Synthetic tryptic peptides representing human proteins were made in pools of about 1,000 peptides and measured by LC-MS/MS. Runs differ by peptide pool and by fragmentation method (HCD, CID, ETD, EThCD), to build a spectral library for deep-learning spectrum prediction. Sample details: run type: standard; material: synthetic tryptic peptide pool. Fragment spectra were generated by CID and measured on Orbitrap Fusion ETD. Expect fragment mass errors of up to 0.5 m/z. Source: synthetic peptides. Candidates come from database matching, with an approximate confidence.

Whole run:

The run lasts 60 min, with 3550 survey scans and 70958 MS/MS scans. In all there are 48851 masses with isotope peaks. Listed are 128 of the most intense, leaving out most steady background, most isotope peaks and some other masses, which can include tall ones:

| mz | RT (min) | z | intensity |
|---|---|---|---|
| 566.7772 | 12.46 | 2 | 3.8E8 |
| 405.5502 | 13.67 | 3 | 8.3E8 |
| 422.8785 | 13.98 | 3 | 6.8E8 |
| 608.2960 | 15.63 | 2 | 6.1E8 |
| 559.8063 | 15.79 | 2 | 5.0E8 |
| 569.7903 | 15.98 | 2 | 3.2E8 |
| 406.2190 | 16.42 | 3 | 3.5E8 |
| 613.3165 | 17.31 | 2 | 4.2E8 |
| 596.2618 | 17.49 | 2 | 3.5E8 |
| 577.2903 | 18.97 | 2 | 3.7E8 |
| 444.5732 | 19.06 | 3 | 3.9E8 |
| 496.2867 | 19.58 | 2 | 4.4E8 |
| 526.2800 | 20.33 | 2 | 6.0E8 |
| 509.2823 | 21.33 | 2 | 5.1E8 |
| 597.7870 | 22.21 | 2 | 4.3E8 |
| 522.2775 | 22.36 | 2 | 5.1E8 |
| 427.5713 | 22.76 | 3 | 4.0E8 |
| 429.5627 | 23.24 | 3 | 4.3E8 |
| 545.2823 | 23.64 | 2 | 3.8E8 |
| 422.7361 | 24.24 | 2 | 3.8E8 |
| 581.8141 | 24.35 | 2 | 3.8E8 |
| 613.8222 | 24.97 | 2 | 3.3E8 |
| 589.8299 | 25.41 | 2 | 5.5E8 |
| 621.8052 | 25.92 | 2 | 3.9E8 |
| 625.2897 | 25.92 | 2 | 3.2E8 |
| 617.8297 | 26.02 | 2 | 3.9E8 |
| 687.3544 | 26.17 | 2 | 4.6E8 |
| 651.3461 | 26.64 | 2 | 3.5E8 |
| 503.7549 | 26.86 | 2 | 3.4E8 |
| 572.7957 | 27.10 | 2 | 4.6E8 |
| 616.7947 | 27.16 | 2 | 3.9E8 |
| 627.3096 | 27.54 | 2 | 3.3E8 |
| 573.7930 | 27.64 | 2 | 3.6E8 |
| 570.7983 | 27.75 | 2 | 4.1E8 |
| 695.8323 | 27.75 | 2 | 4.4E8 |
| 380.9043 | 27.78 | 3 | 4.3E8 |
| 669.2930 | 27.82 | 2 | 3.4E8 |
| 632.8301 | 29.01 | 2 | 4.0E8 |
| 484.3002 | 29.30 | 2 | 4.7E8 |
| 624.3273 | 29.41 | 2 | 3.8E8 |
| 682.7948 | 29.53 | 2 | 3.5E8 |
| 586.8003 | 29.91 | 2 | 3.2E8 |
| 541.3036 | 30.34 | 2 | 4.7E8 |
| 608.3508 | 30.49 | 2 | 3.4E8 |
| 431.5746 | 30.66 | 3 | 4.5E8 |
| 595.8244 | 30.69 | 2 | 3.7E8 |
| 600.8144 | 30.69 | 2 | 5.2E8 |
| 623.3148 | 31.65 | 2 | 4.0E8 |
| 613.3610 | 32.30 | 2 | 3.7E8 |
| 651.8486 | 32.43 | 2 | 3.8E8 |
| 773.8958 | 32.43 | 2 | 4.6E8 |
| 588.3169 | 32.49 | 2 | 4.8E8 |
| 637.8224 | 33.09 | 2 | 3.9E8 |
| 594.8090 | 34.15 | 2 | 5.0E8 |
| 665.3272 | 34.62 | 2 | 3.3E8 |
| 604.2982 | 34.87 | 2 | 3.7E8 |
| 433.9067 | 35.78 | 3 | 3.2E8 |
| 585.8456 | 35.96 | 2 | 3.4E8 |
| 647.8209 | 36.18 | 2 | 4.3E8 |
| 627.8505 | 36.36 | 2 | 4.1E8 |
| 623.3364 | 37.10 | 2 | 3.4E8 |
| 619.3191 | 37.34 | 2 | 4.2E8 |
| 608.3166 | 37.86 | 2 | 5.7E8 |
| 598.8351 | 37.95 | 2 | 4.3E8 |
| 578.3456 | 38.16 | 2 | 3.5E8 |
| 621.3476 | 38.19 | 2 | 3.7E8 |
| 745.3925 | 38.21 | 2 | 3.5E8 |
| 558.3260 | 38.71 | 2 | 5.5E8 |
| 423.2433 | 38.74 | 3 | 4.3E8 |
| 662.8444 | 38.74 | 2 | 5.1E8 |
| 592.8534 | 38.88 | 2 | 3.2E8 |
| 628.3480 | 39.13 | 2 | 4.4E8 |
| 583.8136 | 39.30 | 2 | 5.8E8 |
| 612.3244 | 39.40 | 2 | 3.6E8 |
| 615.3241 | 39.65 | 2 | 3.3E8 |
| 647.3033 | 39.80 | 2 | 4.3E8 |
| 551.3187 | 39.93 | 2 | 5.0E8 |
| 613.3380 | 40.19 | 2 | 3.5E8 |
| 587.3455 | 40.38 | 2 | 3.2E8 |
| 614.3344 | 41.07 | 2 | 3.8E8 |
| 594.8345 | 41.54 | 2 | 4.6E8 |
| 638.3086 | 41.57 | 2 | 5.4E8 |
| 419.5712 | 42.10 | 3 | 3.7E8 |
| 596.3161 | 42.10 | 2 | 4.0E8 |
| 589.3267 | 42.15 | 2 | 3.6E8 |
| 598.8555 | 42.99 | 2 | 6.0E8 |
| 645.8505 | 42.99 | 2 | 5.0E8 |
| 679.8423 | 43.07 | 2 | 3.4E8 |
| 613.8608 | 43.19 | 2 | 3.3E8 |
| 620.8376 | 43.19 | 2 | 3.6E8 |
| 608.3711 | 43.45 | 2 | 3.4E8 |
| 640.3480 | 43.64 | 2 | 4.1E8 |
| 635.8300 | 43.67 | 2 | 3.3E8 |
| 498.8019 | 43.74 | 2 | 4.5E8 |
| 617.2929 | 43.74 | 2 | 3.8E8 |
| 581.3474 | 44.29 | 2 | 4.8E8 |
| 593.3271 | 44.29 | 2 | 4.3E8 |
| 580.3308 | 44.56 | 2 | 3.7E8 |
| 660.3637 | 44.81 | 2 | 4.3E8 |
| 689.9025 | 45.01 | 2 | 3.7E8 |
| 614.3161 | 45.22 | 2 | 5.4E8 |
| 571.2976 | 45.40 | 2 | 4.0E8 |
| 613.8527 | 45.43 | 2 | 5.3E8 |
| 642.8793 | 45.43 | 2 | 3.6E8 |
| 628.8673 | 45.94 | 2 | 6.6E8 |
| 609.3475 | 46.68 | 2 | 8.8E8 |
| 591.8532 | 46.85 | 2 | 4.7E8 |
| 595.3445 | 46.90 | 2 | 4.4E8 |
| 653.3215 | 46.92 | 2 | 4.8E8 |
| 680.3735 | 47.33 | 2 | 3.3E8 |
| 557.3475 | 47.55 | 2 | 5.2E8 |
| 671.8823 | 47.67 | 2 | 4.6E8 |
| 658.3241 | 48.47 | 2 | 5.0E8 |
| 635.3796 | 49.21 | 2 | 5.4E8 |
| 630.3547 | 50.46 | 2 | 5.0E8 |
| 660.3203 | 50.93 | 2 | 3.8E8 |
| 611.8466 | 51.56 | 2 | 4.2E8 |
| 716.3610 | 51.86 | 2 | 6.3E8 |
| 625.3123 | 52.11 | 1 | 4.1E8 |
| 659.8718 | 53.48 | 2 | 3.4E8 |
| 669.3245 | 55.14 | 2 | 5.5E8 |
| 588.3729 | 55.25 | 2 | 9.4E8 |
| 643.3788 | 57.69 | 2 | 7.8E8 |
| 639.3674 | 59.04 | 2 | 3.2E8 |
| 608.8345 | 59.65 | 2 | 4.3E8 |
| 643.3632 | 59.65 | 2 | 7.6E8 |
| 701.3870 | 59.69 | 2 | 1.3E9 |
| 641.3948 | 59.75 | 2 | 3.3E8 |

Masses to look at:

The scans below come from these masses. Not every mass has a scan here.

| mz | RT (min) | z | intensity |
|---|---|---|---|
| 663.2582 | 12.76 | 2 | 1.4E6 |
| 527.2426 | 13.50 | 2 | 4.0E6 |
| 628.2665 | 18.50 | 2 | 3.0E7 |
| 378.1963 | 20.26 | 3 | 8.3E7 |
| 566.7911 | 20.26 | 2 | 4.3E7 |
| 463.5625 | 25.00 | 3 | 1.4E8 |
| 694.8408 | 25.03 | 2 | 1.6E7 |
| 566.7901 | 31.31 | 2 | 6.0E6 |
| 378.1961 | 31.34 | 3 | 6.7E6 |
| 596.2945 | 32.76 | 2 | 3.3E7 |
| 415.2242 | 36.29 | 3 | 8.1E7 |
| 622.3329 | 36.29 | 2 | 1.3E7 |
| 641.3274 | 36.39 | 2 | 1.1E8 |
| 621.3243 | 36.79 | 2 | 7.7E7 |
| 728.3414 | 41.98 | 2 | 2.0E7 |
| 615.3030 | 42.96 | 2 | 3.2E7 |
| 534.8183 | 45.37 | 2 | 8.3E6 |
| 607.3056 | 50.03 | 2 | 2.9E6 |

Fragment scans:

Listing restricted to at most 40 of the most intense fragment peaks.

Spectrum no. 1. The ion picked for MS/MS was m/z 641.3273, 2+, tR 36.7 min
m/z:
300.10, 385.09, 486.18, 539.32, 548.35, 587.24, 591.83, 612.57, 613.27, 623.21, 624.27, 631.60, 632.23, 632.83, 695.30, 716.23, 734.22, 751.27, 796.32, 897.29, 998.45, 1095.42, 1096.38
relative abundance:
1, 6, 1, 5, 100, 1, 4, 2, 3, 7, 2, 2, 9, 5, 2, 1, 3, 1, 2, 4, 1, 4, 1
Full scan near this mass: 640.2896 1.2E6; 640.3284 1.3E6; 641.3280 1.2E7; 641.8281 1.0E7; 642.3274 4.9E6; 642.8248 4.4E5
Fragment annotation: [(385.09, "y_3"), (796.32, "y_6"), (1095.42, "y_9"), (591.83, "y_10²⁺"), (486.18, "b_5"), (587.24, "b_6"), (734.22, "b_7"), (897.29, "b_8"), (539.32, "y_9-H2O²⁺"), (716.23, "b_7-H2O"), (548.35, "y_4 or y_9²⁺"), (632.23, "precursor-H2O²⁺"), (1096.38, "y_9 13C")]
Interpretation: VSPSDTFYPIR (0.99)

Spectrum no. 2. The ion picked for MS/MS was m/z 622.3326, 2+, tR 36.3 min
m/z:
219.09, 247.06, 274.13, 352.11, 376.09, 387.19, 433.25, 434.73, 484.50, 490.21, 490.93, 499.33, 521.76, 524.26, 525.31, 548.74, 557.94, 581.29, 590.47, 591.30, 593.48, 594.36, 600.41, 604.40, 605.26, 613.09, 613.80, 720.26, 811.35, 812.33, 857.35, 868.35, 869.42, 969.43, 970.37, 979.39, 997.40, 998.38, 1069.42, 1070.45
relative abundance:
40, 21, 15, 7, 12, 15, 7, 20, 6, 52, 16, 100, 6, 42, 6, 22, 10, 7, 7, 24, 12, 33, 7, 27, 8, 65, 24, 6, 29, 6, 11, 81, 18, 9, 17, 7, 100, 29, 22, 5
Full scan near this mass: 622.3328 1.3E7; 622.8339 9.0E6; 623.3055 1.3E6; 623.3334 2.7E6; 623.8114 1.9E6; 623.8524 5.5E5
Fragment annotation: [(274.13, "y_2"), (387.19, "y_3"), (524.26, "y_4"), (811.35, "y_6"), (868.35, "y_7"), (434.73, "y_7²⁺"), (997.40, "y_8"), (499.33, "y_8²⁺"), (548.74, "y_9²⁺"), (247.06, "b_2"), (376.09, "b_3"), (433.25, "b_4"), (720.26, "b_6"), (857.35, "b_7"), (970.37, "b_8"), (1069.42, "b_9"), (979.39, "y_8-H2O"), (490.21, "y_8-H2O²⁺"), (219.09, "a_2"), (613.09, "precursor-H2O²⁺"), (525.31, "y_4 13C"), (812.33, "y_6 13C"), (869.42, "y_7 13C"), (998.38, "y_8 13C"), (1070.45, "b_9 13C")]
Interpretation: FVEGWTHLVR (0.99)

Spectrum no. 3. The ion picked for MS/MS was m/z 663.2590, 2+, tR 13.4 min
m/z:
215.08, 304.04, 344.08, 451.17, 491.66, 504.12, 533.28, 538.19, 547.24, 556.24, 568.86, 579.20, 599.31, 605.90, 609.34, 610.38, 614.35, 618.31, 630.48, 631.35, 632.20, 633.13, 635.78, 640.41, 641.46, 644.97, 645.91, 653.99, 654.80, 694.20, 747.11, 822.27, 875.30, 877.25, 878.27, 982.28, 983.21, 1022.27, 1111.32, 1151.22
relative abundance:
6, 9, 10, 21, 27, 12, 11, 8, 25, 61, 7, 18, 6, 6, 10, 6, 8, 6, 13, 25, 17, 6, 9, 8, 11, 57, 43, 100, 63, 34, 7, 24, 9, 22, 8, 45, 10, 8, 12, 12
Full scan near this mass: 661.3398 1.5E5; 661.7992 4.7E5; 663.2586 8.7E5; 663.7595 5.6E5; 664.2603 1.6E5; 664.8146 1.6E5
Fragment annotation: [(304.04, "y_2"), (451.17, "y_3"), (579.20, "y_4"), (694.20, "y_5"), (822.27, "y_6"), (982.28, "y_7"), (491.66, "y_7²⁺"), (1111.32, "y_8"), (556.24, "y_8²⁺"), (605.90, "y_9²⁺"), (215.08, "b_2"), (344.08, "b_3"), (504.12, "b_4"), (632.20, "b_5"), (747.11, "b_6"), (875.30, "b_7"), (1022.27, "b_8"), (1151.22, "b_9"), (547.24, "y_8-H2O²⁺"), (614.35, "b_5-H2O"), (653.99, "precursor-H2O²⁺"), (633.13, "b_5 13C"), (983.21, "y_7 13C")]
Interpretation: DVEC[Carbamidomethyl]QDQM[Oxidation]ER (0.99)

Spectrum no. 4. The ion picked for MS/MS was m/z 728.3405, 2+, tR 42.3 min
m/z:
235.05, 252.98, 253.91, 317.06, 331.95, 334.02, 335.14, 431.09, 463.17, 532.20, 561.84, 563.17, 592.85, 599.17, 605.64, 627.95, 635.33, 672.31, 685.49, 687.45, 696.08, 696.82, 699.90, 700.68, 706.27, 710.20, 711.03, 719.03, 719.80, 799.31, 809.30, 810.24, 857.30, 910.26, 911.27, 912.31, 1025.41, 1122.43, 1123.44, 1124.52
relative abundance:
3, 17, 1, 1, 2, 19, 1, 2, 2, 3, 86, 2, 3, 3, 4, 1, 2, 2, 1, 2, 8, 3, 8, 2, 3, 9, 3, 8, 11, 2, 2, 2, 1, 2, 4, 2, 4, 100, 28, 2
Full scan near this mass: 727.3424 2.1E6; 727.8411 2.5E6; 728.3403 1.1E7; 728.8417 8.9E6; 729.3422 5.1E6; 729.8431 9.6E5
Fragment annotation: [(599.17, "y_4"), (1025.41, "y_8"), (1122.43, "y_9"), (561.84, "y_9²⁺"), (635.33, "y_10²⁺"), (334.02, "b_2"), (431.09, "b_3"), (857.30, "b_7"), (910.26, "y_7-H2O"), (911.27, "y_7-NH3"), (912.31, "y_7-NH3 13C"), (1123.44, "y_9 13C")]
Interpretation: WM[Oxidation]PPESIFYNR (0.99)

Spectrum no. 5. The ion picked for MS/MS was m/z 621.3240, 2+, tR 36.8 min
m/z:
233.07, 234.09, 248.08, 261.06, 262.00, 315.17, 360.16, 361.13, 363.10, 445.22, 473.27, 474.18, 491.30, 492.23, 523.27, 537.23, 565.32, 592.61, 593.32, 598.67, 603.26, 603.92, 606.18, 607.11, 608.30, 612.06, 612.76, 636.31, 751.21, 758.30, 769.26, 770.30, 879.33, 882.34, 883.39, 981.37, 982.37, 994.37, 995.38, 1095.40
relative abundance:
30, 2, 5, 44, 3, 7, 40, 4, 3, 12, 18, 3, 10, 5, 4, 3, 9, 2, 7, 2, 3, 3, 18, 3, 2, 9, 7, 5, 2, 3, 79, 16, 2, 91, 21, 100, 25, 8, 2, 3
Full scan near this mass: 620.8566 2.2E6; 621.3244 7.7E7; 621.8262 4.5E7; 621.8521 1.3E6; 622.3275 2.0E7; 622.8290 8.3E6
Fragment annotation: [(248.08, "y_2"), (363.10, "y_3"), (606.18, "y_5"), (769.26, "y_6"), (882.34, "y_7"), (981.37, "y_8"), (491.30, "y_8²⁺"), (261.06, "b_2"), (360.16, "b_3"), (473.27, "b_4"), (636.31, "b_5"), (879.33, "b_7"), (994.37, "b_8"), (1095.40, "b_9"), (751.21, "y_6-H2O"), (233.07, "a_2"), (445.22, "a_4"), (612.06, "precursor-H2O²⁺"), (361.13, "b_3 13C"), (607.11, "y_5 13C"), (770.30, "y_6 13C"), (883.39, "y_7 13C"), (982.37, "y_8 13C"), (995.38, "b_8 13C")]
Interpretation: FLVIYNEDTK (0.99)

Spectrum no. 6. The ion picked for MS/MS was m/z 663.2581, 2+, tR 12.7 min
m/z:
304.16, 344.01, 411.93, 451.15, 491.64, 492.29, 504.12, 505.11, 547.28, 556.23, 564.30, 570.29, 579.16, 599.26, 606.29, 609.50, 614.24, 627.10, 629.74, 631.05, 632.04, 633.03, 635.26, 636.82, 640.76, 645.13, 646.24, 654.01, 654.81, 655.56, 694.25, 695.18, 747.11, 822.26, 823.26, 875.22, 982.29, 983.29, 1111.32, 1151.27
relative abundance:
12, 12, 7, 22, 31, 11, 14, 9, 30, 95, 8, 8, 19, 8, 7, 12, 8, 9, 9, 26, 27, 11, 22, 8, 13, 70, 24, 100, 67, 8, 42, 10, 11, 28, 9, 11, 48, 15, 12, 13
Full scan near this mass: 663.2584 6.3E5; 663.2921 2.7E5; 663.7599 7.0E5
Same precursor as scan 3. Shared peaks include that scan's y_3, y_4, y_5, y_6, y_7, y_7²⁺, y_8 and y_8²⁺.
Fragment annotation: [(304.16, "y_2"), (451.15, "y_3"), (579.16, "y_4"), (694.25, "y_5"), (822.26, "y_6"), (411.93, "y_6²⁺"), (982.29, "y_7"), (491.64, "y_7²⁺"), (1111.32, "y_8"), (556.23, "y_8²⁺"), (344.01, "b_3"), (504.12, "b_4"), (632.04, "b_5"), (747.11, "b_6"), (875.22, "b_7"), (1151.27, "b_9"), (547.28, "y_8-H2O²⁺"), (614.24, "b_5-H2O"), (654.01, "precursor-H2O²⁺"), (633.03, "b_5 13C"), (695.18, "y_5 13C"), (823.26, "y_6 13C"), (983.29, "y_7 13C")]
Interpretation: DVEC[Carbamidomethyl]QDQM[Oxidation]ER (0.99)

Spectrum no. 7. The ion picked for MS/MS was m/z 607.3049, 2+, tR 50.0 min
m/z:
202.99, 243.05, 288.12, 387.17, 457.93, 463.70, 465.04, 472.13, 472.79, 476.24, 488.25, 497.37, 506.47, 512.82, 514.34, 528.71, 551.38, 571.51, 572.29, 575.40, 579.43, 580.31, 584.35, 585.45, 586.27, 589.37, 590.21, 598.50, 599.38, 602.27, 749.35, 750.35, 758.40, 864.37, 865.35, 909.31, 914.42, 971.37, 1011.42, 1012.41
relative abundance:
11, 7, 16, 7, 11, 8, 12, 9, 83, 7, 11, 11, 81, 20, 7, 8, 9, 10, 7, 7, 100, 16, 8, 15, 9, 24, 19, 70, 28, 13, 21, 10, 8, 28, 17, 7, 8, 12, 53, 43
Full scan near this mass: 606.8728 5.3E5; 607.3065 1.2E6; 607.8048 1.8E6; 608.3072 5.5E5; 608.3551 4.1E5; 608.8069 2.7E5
Fragment annotation: [(288.12, "y_2"), (387.17, "y_3"), (488.25, "y_4"), (602.27, "y_5"), (749.35, "y_6"), (864.37, "y_7"), (1011.42, "y_8"), (506.47, "y_8²⁺"), (202.99, "b_2"), (465.04, "b_4"), (584.35, "y_5-H2O"), (497.37, "y_8-H2O²⁺"), (909.31, "b_8-NH3"), (598.50, "precursor-H2O²⁺"), (750.35, "y_6 13C"), (865.35, "y_7 13C"), (1012.41, "y_8 13C")]
Interpretation: AMFDFNTVLR (0.99)

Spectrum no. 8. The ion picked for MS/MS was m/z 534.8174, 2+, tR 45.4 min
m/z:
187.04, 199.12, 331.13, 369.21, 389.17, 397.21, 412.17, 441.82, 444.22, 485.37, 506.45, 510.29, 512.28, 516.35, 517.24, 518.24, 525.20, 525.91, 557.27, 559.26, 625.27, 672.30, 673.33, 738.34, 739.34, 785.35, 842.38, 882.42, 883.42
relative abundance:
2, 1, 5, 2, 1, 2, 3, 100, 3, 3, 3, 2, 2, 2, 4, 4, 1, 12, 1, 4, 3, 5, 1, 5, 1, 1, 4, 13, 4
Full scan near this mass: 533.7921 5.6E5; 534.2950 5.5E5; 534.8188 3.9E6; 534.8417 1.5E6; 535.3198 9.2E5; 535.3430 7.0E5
Fragment annotation: [(331.13, "y_3"), (444.22, "y_4"), (672.30, "y_6"), (882.42, "y_8"), (441.82, "y_8²⁺"), (485.37, "y_9²⁺"), (187.04, "b_2"), (397.21, "b_4"), (512.28, "b_5"), (625.27, "b_6"), (738.34, "b_7"), (525.91, "precursor-H2O²⁺"), (673.33, "y_6 13C"), (739.34, "b_7 13C"), (883.42, "y_8 13C")]
Interpretation: VSPLDLLPSK (0.99)

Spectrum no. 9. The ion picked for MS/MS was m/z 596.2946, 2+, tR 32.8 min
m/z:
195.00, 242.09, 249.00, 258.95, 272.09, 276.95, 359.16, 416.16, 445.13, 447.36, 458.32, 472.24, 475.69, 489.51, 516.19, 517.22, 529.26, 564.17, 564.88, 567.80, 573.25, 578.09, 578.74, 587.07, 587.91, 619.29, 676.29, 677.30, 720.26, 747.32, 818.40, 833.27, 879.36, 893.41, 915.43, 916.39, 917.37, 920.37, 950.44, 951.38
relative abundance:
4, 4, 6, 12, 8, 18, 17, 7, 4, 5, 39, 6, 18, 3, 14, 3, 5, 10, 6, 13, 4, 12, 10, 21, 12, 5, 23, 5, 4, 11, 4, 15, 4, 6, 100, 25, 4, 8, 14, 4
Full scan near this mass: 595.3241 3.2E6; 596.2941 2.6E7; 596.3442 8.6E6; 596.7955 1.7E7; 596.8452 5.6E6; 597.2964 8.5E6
Fragment annotation: [(272.09, "y_2"), (359.16, "y_3"), (472.24, "y_4"), (619.29, "y_5"), (676.29, "y_6"), (747.32, "y_7"), (818.40, "y_8"), (915.43, "y_9"), (458.32, "y_9²⁺"), (276.95, "b_2"), (445.13, "b_4"), (516.19, "b_5"), (573.25, "b_6"), (720.26, "b_7"), (833.27, "b_8"), (920.37, "b_9"), (258.95, "b_2-H2O"), (249.00, "a_2"), (587.07, "precursor-H2O²⁺"), (517.22, "b_5 13C"), (677.30, "y_6 13C"), (916.39, "y_9 13C")]
Interpretation: M[Oxidation]EPAAGFLSPR (0.99)

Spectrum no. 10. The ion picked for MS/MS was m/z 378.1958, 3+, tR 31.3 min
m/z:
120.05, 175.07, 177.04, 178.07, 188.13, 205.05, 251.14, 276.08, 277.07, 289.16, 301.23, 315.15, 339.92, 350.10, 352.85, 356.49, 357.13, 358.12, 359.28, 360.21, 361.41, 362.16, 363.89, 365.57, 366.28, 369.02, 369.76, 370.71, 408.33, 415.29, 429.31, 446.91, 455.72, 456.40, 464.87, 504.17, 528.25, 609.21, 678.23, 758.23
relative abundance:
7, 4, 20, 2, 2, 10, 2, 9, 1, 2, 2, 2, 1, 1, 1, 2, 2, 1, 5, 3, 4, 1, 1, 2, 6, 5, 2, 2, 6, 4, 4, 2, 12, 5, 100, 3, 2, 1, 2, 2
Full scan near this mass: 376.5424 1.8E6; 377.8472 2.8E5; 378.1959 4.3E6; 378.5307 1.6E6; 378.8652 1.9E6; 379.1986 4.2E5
Fragment annotation: [(175.07, "y_1"), (276.08, "y_2"), (504.17, "y_4"), (678.23, "y_6"), (408.33, "y_7²⁺"), (464.87, "y_8²⁺"), (205.05, "b_2"), (315.15, "b_6²⁺"), (758.23, "b_7"), (429.31, "b_8²⁺"), (357.13, "y_3-H2O"), (455.72, "y_8-H2O²⁺"), (370.71, "b_7-H2O²⁺"), (177.04, "a_2"), (120.05, "imm. F")]
Interpretation: GFIHSSEVTR (0.99)

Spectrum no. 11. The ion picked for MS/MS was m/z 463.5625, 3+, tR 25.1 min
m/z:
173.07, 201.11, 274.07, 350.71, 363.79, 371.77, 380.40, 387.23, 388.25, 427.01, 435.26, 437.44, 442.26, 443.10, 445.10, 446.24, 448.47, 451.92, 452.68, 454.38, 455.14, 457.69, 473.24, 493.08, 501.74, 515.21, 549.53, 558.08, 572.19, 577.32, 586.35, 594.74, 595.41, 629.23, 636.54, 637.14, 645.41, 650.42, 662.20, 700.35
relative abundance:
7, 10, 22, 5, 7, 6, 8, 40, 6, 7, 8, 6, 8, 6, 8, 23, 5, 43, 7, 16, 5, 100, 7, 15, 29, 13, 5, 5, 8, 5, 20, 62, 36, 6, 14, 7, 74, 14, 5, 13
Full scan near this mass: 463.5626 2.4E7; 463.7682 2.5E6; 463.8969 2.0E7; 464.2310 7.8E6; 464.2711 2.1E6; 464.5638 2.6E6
Fragment annotation: [(274.07, "y_2"), (387.23, "y_3"), (515.21, "y_4"), (629.23, "y_5"), (446.24, "y_7²⁺"), (594.74, "y_9²⁺"), (645.41, "y_10²⁺"), (201.11, "b_2"), (380.40, "b_6²⁺"), (501.74, "b_8²⁺"), (173.07, "a_2"), (493.08, "b_8-H2O²⁺ or b_8-NH3²⁺"), (457.69, "precursor-H2O³⁺"), (388.25, "y_3 13C")]
Interpretation: VTC[Carbamidomethyl]HFDNQLVR (0.99)

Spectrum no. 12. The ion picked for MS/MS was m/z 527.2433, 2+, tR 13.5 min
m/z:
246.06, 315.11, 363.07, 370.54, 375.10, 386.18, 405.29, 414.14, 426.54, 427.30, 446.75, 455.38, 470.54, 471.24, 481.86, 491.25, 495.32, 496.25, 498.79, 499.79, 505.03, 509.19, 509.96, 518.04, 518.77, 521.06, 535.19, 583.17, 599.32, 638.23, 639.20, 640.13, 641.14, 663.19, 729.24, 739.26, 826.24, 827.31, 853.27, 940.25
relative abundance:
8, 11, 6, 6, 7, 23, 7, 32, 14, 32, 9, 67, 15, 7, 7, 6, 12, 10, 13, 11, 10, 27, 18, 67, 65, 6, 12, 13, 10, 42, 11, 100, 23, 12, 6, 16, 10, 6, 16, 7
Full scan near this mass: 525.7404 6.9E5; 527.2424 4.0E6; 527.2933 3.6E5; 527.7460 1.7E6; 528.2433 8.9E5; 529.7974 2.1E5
Fragment annotation: [(583.17, "y_4"), (640.13, "y_5"), (739.26, "y_6"), (853.27, "y_7"), (427.30, "y_7²⁺"), (940.25, "y_8"), (470.54, "y_8²⁺"), (315.11, "b_3"), (414.14, "b_4"), (471.24, "b_5"), (386.18, "a_4"), (518.04, "precursor-H2O²⁺"), (641.14, "y_5 13C")]
Interpretation: ISNVGC[Carbamidomethyl]M[Oxidation]TR (0.98)

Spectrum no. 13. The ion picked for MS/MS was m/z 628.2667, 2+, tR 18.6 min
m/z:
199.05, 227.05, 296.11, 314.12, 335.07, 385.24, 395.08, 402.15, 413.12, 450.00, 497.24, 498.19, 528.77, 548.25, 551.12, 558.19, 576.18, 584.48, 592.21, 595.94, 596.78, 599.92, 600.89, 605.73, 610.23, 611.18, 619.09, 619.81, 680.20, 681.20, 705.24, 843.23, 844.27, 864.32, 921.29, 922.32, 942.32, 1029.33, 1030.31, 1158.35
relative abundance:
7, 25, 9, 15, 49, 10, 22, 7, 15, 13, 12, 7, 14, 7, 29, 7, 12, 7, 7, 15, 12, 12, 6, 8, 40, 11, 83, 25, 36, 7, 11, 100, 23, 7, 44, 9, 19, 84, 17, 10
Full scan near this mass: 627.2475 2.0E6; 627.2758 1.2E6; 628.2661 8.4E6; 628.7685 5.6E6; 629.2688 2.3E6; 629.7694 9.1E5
Fragment annotation: [(335.07, "y_2"), (450.00, "y_3"), (551.12, "y_4"), (680.20, "y_5"), (843.23, "y_6"), (942.32, "y_7"), (1029.33, "y_8"), (1158.35, "y_9"), (227.05, "b_2"), (314.12, "b_3"), (413.12, "b_4"), (576.18, "b_5"), (705.24, "b_6"), (921.29, "b_8"), (296.11, "b_3-H2O"), (395.08, "b_4-H2O"), (558.19, "b_5-H2O"), (199.05, "a_2"), (385.24, "a_4"), (548.25, "a_5"), (619.09, "precursor-H2O²⁺"), (681.20, "y_5 13C"), (844.27, "y_6 13C"), (922.32, "b_8 13C"), (1030.31, "y_8 13C")]
Interpretation: PESVYETDC[Carbamidomethyl]R (0.99)

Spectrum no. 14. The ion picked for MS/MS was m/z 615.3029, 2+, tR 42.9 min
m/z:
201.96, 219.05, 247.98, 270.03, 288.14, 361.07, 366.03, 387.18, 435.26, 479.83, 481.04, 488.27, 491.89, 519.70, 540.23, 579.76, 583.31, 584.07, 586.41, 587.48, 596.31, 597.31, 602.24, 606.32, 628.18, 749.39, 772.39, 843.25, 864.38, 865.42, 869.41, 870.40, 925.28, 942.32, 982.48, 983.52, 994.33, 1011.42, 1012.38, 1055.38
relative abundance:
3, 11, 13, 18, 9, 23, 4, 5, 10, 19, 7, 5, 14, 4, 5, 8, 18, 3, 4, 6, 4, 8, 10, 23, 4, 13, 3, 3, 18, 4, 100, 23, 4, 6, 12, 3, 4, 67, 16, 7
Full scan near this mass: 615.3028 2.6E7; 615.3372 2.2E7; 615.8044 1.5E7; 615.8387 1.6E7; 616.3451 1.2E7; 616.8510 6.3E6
Against scan 7, the neutral mass is about 16.00 Da heavier. Shared peaks include scan 7's y_2, y_3, y_4, y_5, y_6, y_7 and y_8. Shifted by that mass: scan 7's b_2 to 219.05.
Fragment annotation: [(288.14, "y_2"), (387.18, "y_3"), (488.27, "y_4"), (602.24, "y_5"), (749.39, "y_6"), (864.38, "y_7"), (1011.42, "y_8"), (579.76, "y_9²⁺"), (219.05, "b_2"), (366.03, "b_3"), (628.18, "b_5"), (843.25, "b_7"), (942.32, "b_8"), (1055.38, "b_9"), (270.03, "y_2-H2O"), (994.33, "y_8-NH3"), (201.96, "b_2-NH3"), (925.28, "b_8-NH3"), (606.32, "precursor-H2O²⁺"), (865.42, "y_7 13C"), (1012.38, "y_8 13C")]
Interpretation: AM[Oxidation]FDFNTVLR (0.99)

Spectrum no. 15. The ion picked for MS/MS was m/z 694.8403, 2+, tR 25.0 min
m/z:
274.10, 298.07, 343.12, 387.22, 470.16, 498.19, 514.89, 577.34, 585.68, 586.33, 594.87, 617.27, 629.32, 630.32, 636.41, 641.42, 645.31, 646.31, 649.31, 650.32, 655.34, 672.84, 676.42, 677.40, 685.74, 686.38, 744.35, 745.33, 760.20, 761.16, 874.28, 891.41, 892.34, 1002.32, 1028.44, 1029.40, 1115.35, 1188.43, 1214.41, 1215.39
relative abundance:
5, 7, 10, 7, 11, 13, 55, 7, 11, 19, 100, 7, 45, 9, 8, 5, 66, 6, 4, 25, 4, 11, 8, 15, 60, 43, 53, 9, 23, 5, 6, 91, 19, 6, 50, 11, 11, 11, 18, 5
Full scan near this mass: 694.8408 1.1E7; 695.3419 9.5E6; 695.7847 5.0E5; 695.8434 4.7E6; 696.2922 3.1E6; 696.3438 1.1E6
The same neutral mass as scan 11, in a different charge state and at about the same time. Shared peaks include scan 11's y_2, y_3, y_5 and y_9²⁺.
Fragment annotation: [(274.10, "y_2"), (387.22, "y_3"), (629.32, "y_5"), (744.35, "y_6"), (891.41, "y_7"), (1028.44, "y_8"), (514.89, "y_8²⁺"), (1188.43, "y_9"), (594.87, "y_9²⁺"), (760.20, "b_6"), (874.28, "b_7"), (1002.32, "b_8"), (1115.35, "b_9"), (1214.41, "b_10"), (585.68, "y_9-H2O²⁺"), (636.41, "y_10-H2O²⁺"), (343.12, "b_3-H2O"), (470.16, "a_4"), (617.27, "a_5"), (498.19, "b_4 or y_4-NH3"), (645.31, "y_10²⁺ or b_5"), (685.74, "precursor-H2O²⁺"), (630.32, "y_5 13C"), (745.33, "y_6 13C"), (761.16, "b_6 13C"), (892.34, "y_7 13C"), (1029.40, "y_8 13C"), (1215.39, "b_10 13C")]
Interpretation: VTC[Carbamidomethyl]HFDNQLVR (0.99)

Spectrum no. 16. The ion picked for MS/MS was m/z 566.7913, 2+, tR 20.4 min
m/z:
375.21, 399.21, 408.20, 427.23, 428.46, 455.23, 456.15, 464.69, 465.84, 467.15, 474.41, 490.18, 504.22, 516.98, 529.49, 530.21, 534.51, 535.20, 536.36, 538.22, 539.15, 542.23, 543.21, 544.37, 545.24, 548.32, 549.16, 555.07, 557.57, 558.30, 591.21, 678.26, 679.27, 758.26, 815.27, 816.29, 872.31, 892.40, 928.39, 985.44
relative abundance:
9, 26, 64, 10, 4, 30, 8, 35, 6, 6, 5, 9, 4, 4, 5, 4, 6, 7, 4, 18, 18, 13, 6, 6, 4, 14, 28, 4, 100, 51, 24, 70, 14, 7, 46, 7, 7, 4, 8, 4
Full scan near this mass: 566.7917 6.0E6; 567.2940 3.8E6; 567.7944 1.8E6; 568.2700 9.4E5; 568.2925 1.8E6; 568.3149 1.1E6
The same neutral mass as scan 10, in a different charge state, but 11 min earlier. The peaks in common include scan 10's b_7, y_4, y_6, y_7²⁺ and y_8²⁺.
Fragment annotation: [(375.21, "y_3"), (504.22, "y_4"), (591.21, "y_5"), (678.26, "y_6"), (815.27, "y_7"), (408.20, "y_7²⁺"), (928.39, "y_8"), (464.69, "y_8²⁺"), (538.22, "y_9²⁺"), (455.23, "b_4"), (542.23, "b_5"), (758.26, "b_7"), (399.21, "y_7-H2O²⁺"), (427.23, "a_4"), (557.57, "precursor-H2O²⁺"), (456.15, "b_4 13C"), (543.21, "b_5 13C"), (679.27, "y_6 13C"), (816.29, "y_7 13C")]
Interpretation: GFIHSSEVTR (0.99)

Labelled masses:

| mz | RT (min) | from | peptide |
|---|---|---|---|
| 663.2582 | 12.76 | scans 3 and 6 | DVEC[Carbamidomethyl]QDQM[Oxidation]ER |
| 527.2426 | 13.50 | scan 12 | ISNVGC[Carbamidomethyl]M[Oxidation]TR |
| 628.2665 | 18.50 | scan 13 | PESVYETDC[Carbamidomethyl]R |
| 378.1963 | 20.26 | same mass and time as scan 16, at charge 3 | GFIHSSEVTR |
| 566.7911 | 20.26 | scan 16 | GFIHSSEVTR |
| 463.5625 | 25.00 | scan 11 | VTC[Carbamidomethyl]HFDNQLVR |
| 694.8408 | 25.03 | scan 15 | VTC[Carbamidomethyl]HFDNQLVR |
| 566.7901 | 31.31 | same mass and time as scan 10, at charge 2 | GFIHSSEVTR |
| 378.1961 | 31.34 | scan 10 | GFIHSSEVTR |
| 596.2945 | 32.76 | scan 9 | M[Oxidation]EPAAGFLSPR |
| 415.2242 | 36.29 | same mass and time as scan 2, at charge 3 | FVEGWTHLVR |
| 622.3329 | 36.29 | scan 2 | FVEGWTHLVR |
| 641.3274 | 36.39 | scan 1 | VSPSDTFYPIR |
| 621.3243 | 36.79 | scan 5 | FLVIYNEDTK |
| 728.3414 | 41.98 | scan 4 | WM[Oxidation]PPESIFYNR |
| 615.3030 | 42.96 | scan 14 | AM[Oxidation]FDFNTVLR |
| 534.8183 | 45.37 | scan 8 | VSPLDLLPSK |
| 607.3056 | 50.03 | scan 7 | AMFDFNTVLR |